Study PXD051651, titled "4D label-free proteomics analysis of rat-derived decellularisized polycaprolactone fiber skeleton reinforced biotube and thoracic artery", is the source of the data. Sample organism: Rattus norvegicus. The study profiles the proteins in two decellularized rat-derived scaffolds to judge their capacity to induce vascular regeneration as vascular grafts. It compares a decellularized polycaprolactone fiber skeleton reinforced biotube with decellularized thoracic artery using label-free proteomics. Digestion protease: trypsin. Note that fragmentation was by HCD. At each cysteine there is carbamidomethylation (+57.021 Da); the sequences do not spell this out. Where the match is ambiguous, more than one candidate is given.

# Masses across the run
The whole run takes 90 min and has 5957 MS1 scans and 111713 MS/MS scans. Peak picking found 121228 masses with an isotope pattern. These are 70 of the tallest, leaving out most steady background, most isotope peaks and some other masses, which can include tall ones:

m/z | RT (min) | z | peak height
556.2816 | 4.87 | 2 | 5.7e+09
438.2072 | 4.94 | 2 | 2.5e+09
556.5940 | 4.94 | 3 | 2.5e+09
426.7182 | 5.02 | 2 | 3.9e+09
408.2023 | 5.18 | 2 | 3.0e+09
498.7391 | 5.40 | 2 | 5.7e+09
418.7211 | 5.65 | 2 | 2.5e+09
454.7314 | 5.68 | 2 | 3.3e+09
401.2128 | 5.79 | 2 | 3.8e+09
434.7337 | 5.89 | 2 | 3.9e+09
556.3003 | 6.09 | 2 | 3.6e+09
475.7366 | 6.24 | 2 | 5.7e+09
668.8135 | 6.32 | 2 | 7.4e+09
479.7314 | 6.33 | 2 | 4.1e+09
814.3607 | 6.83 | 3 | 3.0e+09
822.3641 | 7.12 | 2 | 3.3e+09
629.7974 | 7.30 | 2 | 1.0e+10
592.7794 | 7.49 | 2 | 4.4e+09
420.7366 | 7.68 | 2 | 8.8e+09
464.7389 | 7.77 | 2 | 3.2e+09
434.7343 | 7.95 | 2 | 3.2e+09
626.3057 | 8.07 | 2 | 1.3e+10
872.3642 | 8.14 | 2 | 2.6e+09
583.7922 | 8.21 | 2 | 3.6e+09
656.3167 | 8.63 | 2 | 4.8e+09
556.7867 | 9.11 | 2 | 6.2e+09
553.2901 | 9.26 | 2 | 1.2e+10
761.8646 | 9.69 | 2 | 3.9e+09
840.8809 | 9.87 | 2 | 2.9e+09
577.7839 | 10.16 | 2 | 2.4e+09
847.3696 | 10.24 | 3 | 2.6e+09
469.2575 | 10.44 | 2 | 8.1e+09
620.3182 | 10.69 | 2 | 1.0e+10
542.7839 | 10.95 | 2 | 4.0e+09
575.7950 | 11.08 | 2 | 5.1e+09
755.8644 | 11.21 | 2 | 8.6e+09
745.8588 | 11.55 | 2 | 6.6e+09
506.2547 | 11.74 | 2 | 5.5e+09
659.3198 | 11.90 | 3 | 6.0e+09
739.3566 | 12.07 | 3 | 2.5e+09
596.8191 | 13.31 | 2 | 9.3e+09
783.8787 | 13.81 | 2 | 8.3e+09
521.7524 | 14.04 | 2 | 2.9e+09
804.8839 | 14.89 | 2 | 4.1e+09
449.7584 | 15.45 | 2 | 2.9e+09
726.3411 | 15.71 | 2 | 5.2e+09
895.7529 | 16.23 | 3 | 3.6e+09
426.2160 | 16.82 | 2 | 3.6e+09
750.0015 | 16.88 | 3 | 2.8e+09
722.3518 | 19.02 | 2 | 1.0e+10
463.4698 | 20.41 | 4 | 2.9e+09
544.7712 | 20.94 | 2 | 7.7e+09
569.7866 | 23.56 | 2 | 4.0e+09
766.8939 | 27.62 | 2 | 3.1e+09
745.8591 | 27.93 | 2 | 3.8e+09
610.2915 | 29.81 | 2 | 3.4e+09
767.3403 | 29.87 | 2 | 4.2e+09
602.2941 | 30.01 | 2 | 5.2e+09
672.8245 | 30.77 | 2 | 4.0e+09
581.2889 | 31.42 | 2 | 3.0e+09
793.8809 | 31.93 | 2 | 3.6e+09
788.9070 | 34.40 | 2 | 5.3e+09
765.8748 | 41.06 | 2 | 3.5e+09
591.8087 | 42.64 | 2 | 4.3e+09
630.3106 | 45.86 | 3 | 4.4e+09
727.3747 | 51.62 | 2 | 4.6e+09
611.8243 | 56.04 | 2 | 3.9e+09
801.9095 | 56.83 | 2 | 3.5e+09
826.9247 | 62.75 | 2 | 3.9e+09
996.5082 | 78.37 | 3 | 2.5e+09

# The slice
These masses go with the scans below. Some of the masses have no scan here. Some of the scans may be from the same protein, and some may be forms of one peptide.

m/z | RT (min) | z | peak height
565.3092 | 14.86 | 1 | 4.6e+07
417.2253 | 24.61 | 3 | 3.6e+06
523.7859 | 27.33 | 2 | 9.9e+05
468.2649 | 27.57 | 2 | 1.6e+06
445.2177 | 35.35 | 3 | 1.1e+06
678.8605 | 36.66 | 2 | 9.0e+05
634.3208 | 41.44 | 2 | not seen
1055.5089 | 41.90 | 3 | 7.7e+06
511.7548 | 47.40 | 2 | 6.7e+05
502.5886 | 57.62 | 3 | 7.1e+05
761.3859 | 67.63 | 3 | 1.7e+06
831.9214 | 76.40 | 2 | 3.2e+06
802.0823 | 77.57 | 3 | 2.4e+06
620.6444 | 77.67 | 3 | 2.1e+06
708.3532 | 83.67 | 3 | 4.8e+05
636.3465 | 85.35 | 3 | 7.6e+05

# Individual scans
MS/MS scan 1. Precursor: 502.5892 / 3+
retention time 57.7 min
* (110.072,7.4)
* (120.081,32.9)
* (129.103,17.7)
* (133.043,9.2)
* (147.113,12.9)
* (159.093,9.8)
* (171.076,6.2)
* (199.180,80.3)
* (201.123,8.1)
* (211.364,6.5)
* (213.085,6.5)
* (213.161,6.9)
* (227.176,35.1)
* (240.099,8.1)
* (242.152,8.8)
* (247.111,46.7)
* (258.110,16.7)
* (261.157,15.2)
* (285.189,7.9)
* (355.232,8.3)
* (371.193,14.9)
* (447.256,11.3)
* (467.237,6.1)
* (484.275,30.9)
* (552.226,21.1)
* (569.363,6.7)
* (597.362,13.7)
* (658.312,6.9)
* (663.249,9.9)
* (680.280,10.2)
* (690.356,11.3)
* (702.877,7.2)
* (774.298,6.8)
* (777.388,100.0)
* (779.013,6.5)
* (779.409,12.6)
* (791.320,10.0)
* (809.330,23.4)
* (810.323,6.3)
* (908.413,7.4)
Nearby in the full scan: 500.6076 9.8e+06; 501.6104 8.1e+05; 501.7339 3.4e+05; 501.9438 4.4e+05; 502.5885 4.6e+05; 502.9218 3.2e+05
Interpreted peaks: 199.180 (a2); 227.176 (b2); 484.275 (b4); 809.330 (y6); 552.226 (y4); 129.103 (y1-H2O); 258.110 (internal QE); 261.157 (y2); 371.193 (internal LQE); 597.362 (b5); 147.113 (y1); 680.280 (y5); 791.320 (y6-H2O); 663.249 (y5-NH3); 133.043 (Imm-C(cam)); 242.152 (internal LQ); 355.232 (b3); 240.099 (internal QE-H2O); 908.413 (y7); 213.161 (internal IV); 569.363 (a5)
Peptide call: LLQEIVEQCMNK with an M+1 precursor
Reliability: near certain, 99%
Not ruled out: n/a
Source protein: Serine palmitoyltransferase 1 (Sptlc1, D4A2H2)

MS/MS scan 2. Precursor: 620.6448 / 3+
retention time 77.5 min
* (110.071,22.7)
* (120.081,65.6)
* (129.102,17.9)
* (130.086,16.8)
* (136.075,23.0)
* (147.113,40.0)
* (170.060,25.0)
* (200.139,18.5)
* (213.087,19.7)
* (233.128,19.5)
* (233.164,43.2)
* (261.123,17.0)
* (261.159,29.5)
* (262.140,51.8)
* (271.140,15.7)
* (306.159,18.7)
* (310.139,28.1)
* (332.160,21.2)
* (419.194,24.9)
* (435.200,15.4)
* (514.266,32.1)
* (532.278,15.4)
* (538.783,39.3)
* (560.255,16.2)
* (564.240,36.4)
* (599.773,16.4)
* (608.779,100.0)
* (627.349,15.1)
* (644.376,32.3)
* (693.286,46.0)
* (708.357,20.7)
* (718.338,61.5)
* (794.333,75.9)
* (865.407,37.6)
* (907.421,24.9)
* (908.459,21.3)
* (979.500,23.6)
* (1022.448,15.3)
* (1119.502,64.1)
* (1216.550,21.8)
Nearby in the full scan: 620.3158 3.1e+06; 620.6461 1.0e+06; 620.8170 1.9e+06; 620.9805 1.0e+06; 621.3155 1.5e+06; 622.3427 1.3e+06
Interpreted peaks: 608.779 (y10++); 794.333 (y6); 120.081 (Imm-F); 1119.502 (y9); 693.286 (y5); 233.164 (a2); 865.407 (y15-NH3++); 564.240 (y4); 644.376 (b6); 514.266 (b5-NH3); 261.159 (b2); 310.139 (internal PPD); 907.421 (y7); 1216.550 (y10); 213.087 (internal PD); 306.159 (y2); 599.773 (y10-H2O++); 560.255 (y9++); 271.140 (internal VGN); 435.200 (y3); 1022.448 (y8); 627.349 (b6-NH3)
Peptide call: LFVGNLPPDITEEEMR
Reliability: near certain, 99%
Not ruled out: n/a
Source protein: Non-POU domain-containing octamer-binding protein (Nono, Q5FVM4)

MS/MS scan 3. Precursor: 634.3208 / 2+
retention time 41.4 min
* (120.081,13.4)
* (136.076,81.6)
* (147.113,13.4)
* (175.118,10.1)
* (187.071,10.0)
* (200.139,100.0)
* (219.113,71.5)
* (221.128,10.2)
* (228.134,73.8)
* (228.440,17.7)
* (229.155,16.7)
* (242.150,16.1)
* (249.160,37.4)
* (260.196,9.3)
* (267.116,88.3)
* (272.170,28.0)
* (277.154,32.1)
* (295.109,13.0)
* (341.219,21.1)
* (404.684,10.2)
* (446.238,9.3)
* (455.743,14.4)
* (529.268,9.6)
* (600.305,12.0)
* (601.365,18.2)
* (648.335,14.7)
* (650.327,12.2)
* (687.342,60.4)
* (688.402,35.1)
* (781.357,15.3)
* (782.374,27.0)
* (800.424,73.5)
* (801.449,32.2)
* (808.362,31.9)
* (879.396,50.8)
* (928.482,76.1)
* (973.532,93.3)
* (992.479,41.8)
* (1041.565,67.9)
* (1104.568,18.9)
Interpreted peaks: 973.532 (y10); 267.116 (a2); 136.076 (Imm-Y); 688.402 (y7); 1104.568 (y11); 601.365 (y6); 147.113 (y1); 295.109 (b2); 260.196 (y2)
Peptide call: YMGDLSGGQVLK
Reliability: near certain, 99%
Not ruled out: n/a
Source protein: Heme oxygenase 2 (Hmox2, P23711)
Probably co-isolated: NIIQLSAQEPR [z=2] - 175.118 (y1); 228.134 (b2); 272.170 (y2); 341.219 (b3); 529.268 (y4); 600.305 (y5); 687.342 (y6); 800.424 (y7); 928.482 (y8); 1041.565 (y9)

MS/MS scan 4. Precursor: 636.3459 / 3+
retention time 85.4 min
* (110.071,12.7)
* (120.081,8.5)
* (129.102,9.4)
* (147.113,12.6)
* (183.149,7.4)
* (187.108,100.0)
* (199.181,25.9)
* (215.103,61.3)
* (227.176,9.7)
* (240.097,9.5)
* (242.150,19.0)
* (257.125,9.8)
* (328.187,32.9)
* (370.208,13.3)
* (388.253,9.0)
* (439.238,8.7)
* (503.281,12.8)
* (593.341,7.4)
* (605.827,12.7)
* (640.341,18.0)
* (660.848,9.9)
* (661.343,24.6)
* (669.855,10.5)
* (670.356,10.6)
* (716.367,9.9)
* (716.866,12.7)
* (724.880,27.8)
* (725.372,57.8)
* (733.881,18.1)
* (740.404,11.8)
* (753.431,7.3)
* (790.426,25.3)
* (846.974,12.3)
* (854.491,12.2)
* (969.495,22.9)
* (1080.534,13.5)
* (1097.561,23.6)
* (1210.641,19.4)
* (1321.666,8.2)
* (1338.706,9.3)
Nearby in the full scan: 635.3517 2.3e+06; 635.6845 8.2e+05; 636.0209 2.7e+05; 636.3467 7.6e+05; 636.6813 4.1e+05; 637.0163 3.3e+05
Interpreted peaks: 187.108 (a2); 215.103 (b2); 725.372 (y12-NH3++); 328.187 (b3); 724.880 (y12-H2O++); 199.181 (internal II-CO); 790.426 (y13++); 661.343 (y11-NH3++); 1097.561 (y9); 969.495 (y8); 1210.641 (y10); 242.150 (internal IQ); 733.881 (y12++); 640.341 (y5); 1080.534 (y9-NH3); 370.208 (internal IQQ); 503.281 (y4); 110.071 (Imm-H); 605.827 (y10++); 147.113 (y1); 846.974 (y14++); 670.356 (y11++ M+1); 669.855 (y11++); 660.848 (y11-H2O++); 257.125 (internal QQ); 227.176 (internal II); 129.102 (y1-H2O); 1338.706 (y11); 388.253 (y3); 1321.666 (y11-NH3); 753.431 (y6)
Peptide call: DVIIQQLQDTLHDLQK
Reliability: near certain, 99%
Not ruled out: n/a
Source protein: Ankycorbin (Rai14, Q5U312)

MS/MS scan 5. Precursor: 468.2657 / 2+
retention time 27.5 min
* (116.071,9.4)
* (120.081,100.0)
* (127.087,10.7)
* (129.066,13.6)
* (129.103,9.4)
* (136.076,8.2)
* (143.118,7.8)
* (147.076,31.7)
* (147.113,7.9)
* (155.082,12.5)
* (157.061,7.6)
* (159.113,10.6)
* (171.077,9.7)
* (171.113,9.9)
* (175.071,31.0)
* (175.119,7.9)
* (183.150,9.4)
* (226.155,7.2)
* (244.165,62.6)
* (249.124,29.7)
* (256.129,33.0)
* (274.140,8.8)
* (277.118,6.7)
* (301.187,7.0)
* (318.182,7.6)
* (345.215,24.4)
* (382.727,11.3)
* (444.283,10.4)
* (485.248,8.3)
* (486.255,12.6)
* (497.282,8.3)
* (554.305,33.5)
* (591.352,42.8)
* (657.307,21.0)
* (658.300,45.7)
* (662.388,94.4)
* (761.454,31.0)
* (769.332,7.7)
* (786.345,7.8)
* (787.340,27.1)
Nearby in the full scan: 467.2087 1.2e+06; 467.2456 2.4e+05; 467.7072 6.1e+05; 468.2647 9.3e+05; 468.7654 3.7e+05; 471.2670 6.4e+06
Interpreted peaks: 120.081 (Imm-F); 662.388 (y6); 244.165 (y2); 591.352 (y5); 256.129 (b3-H2O); 147.076 (a2); 761.454 (y7); 175.071 (b2); 345.215 (y3); 444.283 (y4); 171.113 (internal VA); 129.103 (y1-H2O); 274.140 (b3); 147.113 (y1); 143.118 (internal VA-CO); 318.182 (internal VAF); 157.061 (b2-H2O); 226.155 (y2-H2O)
Peptide call: SSVAFVTPK
Reliability: very likely, 90%
Not ruled out: n/a
Source protein: CD84 molecule (Cd84, A0A0G2K3N2)

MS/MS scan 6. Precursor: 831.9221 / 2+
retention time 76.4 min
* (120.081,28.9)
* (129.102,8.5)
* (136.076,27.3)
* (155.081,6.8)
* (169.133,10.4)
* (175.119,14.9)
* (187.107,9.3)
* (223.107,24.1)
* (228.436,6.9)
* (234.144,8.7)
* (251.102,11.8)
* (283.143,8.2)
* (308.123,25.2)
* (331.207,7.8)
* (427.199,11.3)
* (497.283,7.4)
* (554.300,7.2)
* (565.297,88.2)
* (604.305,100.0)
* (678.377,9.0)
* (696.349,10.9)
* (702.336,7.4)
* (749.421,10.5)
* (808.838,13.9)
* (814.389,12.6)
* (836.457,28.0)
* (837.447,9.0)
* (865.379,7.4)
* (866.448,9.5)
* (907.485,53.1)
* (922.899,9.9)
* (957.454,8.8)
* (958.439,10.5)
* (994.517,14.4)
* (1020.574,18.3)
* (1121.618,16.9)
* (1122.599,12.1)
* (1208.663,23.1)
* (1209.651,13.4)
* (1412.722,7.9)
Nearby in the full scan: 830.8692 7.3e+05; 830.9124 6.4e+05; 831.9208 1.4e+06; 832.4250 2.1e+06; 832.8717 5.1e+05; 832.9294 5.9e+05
Interpreted peaks: 565.297 (y5); 907.485 (y9); 120.081 (Imm-F); 836.457 (y8); 136.076 (Imm-Y); 308.123 (b3); 223.107 (a2); 1208.663 (y12); 1020.574 (y10); 1121.618 (y11); 251.102 (b2); 749.421 (y7); 678.377 (y6); 234.144 (y2); 129.102 (y1-H2O); 1412.722 (y14)
Peptide call: SYGFSTIASAIPAYSK
Reliability: near certain, 99%
Not ruled out: n/a
Source protein: Serine palmitoyltransferase 1 (Sptlc1, D4A2H2)

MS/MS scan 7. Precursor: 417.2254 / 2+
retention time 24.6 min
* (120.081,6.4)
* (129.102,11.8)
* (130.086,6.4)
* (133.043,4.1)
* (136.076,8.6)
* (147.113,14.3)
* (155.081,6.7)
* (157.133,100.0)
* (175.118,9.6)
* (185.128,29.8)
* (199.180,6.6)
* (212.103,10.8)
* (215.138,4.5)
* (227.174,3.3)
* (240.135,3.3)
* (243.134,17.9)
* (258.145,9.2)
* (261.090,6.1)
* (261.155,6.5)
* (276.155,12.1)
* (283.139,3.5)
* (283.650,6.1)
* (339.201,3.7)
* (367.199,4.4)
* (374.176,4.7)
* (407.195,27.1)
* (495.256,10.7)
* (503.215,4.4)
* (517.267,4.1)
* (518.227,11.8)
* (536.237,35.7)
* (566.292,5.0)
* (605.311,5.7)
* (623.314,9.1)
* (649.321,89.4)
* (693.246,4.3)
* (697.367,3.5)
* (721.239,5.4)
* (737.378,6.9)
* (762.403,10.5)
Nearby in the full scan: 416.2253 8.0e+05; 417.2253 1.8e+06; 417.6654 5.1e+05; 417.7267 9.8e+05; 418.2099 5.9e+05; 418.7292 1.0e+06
Interpreted peaks: 157.133 (a2); 649.321 (y5); 536.237 (y4); 185.128 (b2); 407.195 (y3); 243.134 (internal IE); 147.113 (y1); 276.155 (y2); 129.102 (y1-H2O); 518.227 (y4-H2O); 762.403 (y6); 258.145 (y2-H2O); 199.180 (internal LI-CO); 130.086 (y1-NH3); 261.090 (internal EM); 374.176 (internal IEM); 215.138 (internal IE-CO); 503.215 (internal IEME); 227.174 (internal LI)
Peptide call: ALIEMEK
Reliability: very likely, 95%
Not ruled out: n/a
Source protein: Non-POU domain-containing octamer-binding protein (Nono, Q5FVM4)

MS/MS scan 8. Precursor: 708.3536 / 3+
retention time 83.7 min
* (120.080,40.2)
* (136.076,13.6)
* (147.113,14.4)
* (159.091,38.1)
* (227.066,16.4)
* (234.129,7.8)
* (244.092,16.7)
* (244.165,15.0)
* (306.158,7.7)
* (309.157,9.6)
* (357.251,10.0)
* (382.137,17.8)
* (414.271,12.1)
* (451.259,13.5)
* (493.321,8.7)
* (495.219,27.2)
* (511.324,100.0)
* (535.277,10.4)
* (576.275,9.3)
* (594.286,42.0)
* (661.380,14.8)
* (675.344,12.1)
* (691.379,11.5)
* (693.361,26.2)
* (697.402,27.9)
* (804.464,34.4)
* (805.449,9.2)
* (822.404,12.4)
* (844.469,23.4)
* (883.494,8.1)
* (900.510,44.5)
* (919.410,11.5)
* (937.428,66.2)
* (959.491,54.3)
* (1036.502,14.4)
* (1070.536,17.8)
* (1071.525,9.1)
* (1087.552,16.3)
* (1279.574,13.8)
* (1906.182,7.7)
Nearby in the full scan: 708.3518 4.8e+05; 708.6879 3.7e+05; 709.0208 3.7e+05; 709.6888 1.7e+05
Interpreted peaks: 511.324 (y5); 937.428 (b8); 959.491 (y8); 594.286 (b5); 120.080 (Imm-F); 159.091 (Imm-W); 697.402 (y6); 495.219 (b4); 693.361 (b6); 844.469 (y7); 382.137 (b3); 1070.536 (y9-NH3); 244.092 (internal QD); 227.066 (b2-H2O); 1087.552 (y9); 147.113 (y1); 1036.502 (b9); 1279.574 (b11); 822.404 (b7); 675.344 (b6-H2O); 414.271 (y4); 919.410 (b8-H2O); 535.277 (y9-H2O++); 357.251 (y3); 576.275 (b5-H2O)
Peptide call: EDHLVVEDVQDFWPGPLK
Reliability: near certain, 99%
Not ruled out: n/a
Source protein: Dual oxidase 1 (Duox1, Q8CIY2)

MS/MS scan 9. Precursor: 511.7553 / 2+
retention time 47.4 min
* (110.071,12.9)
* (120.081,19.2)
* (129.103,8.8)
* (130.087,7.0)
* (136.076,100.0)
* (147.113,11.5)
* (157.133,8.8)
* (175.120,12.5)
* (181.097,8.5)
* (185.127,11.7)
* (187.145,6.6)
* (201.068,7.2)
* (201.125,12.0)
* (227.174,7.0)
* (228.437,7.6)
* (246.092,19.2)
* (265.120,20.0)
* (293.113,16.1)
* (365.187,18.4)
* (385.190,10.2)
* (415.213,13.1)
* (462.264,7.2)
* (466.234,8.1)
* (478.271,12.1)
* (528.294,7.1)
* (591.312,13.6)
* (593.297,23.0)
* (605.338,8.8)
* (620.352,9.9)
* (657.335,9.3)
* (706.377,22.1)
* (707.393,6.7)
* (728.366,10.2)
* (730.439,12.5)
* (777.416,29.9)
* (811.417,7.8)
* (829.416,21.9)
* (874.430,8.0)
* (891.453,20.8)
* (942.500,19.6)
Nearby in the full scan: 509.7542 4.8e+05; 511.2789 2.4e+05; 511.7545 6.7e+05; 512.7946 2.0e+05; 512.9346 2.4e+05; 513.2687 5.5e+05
Interpreted peaks: 777.416 (y7); 593.297 (y5); 706.377 (y6); 891.453 (y8); 246.092 (b2); 365.187 (y3); 478.271 (y4); 147.113 (y1); 129.103 (y1-H2O); 874.430 (y8-NH3); 130.087 (y1-NH3)
Peptide call: MNALDLSMK
Reliability: near certain, 99%
Not ruled out: n/a
Source protein: Heme oxygenase 2 (Hmox2, P23711)
Probably co-isolated: YEALLLTHESSIR [z=3] - 175.120 (y1); 293.113 (b2); 462.264 (y4); 591.312 (y5); 728.366 (y6); 829.416 (y7); 942.500 (y8)

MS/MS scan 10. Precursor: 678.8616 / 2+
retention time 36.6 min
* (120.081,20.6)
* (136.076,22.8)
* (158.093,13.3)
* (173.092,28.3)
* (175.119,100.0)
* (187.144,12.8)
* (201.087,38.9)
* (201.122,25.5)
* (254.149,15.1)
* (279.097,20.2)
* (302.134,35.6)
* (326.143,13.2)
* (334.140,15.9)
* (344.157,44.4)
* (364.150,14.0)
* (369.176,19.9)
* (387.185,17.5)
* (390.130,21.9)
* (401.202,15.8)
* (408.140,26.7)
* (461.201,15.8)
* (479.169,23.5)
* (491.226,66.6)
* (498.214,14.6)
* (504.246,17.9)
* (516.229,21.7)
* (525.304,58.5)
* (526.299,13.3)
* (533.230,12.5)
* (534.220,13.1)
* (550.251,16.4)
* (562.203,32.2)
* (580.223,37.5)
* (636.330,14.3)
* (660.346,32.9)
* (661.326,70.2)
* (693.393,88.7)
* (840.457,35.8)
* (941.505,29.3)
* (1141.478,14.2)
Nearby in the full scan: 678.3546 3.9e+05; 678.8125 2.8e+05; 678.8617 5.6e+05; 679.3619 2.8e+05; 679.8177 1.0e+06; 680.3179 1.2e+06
Interpreted peaks: 693.393 (y7); 525.304 (y5); 840.457 (y8); 941.505 (y9); 201.122 (b2); 120.081 (Imm-F)
Peptide call: ISSQTFPAPPSPK
Reliability: very likely, 90%
Not ruled out: n/a
Source protein: ATP synthase F(0) complex subunit 8 (Mt-atp8, P11608)

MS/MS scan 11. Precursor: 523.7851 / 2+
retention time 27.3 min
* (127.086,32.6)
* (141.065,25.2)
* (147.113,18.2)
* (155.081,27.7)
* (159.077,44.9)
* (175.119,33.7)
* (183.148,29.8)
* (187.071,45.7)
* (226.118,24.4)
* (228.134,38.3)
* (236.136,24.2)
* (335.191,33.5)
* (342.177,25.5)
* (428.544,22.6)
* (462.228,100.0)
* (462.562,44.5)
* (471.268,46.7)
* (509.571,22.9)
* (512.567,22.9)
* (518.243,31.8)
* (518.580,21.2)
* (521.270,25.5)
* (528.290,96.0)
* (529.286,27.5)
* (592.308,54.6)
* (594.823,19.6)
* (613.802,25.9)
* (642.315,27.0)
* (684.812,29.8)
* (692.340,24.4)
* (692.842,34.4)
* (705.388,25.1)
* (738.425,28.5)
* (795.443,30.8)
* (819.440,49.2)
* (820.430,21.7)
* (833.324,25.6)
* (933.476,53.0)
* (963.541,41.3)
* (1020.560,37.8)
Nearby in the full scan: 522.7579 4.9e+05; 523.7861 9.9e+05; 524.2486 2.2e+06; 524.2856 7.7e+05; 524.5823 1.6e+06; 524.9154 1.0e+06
Interpreted peaks: 592.308 (y5); 933.476 (y8); 819.440 (y7); 228.134 (b2); 335.191 (y3); 342.177 (b3); 521.270 (y4); 705.388 (y6); 147.113 (y1)
Peptide call: INNIAWTSK
Reliability: near certain, 99%
Not ruled out: n/a
Source protein: CD84 molecule (Cd84, A0A0G2K3N2)

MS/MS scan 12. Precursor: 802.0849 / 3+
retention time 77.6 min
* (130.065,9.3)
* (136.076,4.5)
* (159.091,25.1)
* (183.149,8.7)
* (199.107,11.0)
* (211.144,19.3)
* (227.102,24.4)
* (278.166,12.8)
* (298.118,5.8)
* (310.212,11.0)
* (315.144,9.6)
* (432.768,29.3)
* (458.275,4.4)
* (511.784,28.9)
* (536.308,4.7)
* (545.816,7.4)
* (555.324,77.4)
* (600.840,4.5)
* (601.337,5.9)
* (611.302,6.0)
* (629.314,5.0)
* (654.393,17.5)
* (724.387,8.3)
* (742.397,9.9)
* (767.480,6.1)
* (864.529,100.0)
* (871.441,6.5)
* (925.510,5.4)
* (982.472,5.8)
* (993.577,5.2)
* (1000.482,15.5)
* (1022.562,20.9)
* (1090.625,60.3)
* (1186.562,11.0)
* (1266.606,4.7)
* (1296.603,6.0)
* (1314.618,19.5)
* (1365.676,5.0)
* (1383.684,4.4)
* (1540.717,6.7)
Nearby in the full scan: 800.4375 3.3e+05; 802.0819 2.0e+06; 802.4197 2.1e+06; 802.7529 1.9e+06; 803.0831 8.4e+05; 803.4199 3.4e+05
Interpreted peaks: 864.529 (y8); 555.324 (y5); 1090.625 (y10); 432.768 (y8++); 159.091 (Imm-W); 227.102 (internal PE); 1314.618 (b10); 211.144 (internal PL); 654.393 (y6); 1000.482 (b8); 278.166 (y5++); 199.107 (internal PE-CO); 310.212 (internal PLV); 1186.562 (b9); 742.397 (b6); 315.144 (internal WQ); 183.149 (internal PL-CO); 724.387 (b6-H2O); 545.816 (y10++); 1540.717 (b12); 871.441 (b7); 767.480 (y7); 611.302 (b5-H2O); 1296.603 (b10-H2O); 601.337 (y11-NH3++); 982.472 (b8-H2O); 993.577 (y9); 629.314 (b5); 536.308 (internal PEPLV); 600.840 (y11-H2O++); 458.275 (y4)
Peptide call: EKEELIEEWQPEPLVPPVSR
Reliability: near certain, 99%
Not ruled out: n/a
Source protein: Serine palmitoyltransferase 1 (Sptlc1, D4A2H2)

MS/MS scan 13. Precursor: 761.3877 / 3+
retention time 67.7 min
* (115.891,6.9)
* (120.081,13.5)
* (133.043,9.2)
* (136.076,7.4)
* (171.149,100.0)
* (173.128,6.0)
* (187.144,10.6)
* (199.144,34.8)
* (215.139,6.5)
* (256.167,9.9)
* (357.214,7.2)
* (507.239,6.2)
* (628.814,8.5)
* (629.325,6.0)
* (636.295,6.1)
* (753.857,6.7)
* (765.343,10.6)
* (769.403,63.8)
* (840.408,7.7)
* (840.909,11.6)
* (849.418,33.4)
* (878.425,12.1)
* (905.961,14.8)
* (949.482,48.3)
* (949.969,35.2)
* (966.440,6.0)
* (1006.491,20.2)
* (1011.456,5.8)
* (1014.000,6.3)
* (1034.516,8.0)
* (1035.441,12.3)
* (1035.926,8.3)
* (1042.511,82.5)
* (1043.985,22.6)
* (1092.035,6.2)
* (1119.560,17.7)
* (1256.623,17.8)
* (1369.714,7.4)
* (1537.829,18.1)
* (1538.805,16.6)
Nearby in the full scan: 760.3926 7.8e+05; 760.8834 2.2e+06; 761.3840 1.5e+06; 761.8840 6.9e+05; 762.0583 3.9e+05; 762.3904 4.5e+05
Interpreted peaks: 171.149 (a2); 1042.511 (y19++); 769.403 (y14++); 949.482 (y17++); 199.144 (b2); 849.418 (y15++); 1006.491 (y9); 1256.623 (y11); 1119.560 (y10); 905.961 (y16++); 878.425 (y8); 840.909 (y15-NH3++); 765.343 (y7); 256.167 (b3); 133.043 (Imm-C(cam)); 628.814 (y11++); 840.408 (y15-H2O++); 1369.714 (y12); 1014.000 (y18++); 1092.035 (y20++); 636.295 (y6)
Peptide call: VVGESLCPALHLQLEESTGSR
Reliability: near certain, 99%
Not ruled out: n/a
Source protein: Serine palmitoyltransferase 1 (Sptlc1, D4A2H2)

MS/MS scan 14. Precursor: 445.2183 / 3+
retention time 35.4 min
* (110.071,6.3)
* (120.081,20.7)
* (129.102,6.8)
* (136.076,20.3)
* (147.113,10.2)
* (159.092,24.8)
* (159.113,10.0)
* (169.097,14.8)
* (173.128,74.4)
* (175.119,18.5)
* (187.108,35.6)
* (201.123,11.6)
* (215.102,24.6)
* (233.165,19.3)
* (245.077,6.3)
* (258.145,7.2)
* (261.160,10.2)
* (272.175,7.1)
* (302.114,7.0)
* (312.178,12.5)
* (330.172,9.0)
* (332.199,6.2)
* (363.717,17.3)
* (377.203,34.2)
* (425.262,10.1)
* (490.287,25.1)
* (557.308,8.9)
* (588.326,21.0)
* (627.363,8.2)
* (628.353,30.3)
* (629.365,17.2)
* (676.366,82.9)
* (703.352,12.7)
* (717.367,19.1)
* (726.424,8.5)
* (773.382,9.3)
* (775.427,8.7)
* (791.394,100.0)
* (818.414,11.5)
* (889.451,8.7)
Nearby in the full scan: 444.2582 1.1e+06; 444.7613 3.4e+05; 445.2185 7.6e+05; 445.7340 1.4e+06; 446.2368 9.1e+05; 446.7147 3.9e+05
Interpreted peaks: 173.128 (a2); 588.326 (y4); 136.076 (Imm-Y); 717.367 (y5); 175.119 (y1); 312.178 (y2); 201.123 (b2); 818.414 (y6); 425.262 (y3); 889.451 (y7); 110.071 (Imm-H)
Peptide call: SLEDATEYIHR
Reliability: near certain, 99%
Not ruled out: n/a
Source protein: Ankycorbin (Rai14, Q5U312)

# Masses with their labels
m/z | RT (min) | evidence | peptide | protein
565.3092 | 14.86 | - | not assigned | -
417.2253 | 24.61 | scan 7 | ALIEMEK | Nono
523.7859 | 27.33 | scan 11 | INNIAWTSK | Cd84
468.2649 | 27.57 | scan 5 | SSVAFVTPK | Cd84
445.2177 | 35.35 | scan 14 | SLEDATEYIHR | Rai14
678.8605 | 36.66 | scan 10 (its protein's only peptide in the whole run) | ISSQTFPAPPSPK | Mt-atp8 (rests on one peptide)
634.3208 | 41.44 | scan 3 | YMGDLSGGQVLK | Hmox2
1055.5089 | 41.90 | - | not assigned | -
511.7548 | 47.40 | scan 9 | MNALDLSMK | Hmox2
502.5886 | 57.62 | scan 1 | LLQEIVEQCMNK with an M+1 precursor | Sptlc1
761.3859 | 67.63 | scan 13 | VVGESLCPALHLQLEESTGSR | Sptlc1
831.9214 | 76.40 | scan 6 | SYGFSTIASAIPAYSK | Sptlc1
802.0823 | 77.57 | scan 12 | EKEELIEEWQPEPLVPPVSR | Sptlc1
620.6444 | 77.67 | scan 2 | LFVGNLPPDITEEEMR | Nono
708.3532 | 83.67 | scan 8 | EDHLVVEDVQDFWPGPLK | Duox1
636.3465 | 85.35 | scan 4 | DVIIQQLQDTLHDLQK | Rai14

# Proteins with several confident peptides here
- Scans 1, 6, 12 and 13: 4 peptides of Serine palmitoyltransferase 1 (Sptlc1, D4A2H2). These scans cover residues 56-75, 165-180, 385-405 and 411-422 of its 473 residues.
- Scans 2 and 7: 2 peptides of Non-POU domain-containing octamer-binding protein (Nono, Q5FVM4). These scans cover residues 81-96 and 278-284 of its 476 residues.
- Scans 3 and 9: 2 peptides of Heme oxygenase 2 (Hmox2, P23711). These scans cover residues 156-167 and 205-213 of its 315 residues.
- Scans 4 and 14: 2 peptides of Ankycorbin (Rai14, Q5U312). These scans cover residues 427-442 and 666-676 of its 978 residues.
- Scans 5 and 11: 2 peptides of CD84 molecule (Cd84, A0A0G2K3N2). These scans cover residues 50-67 of its 331 residues.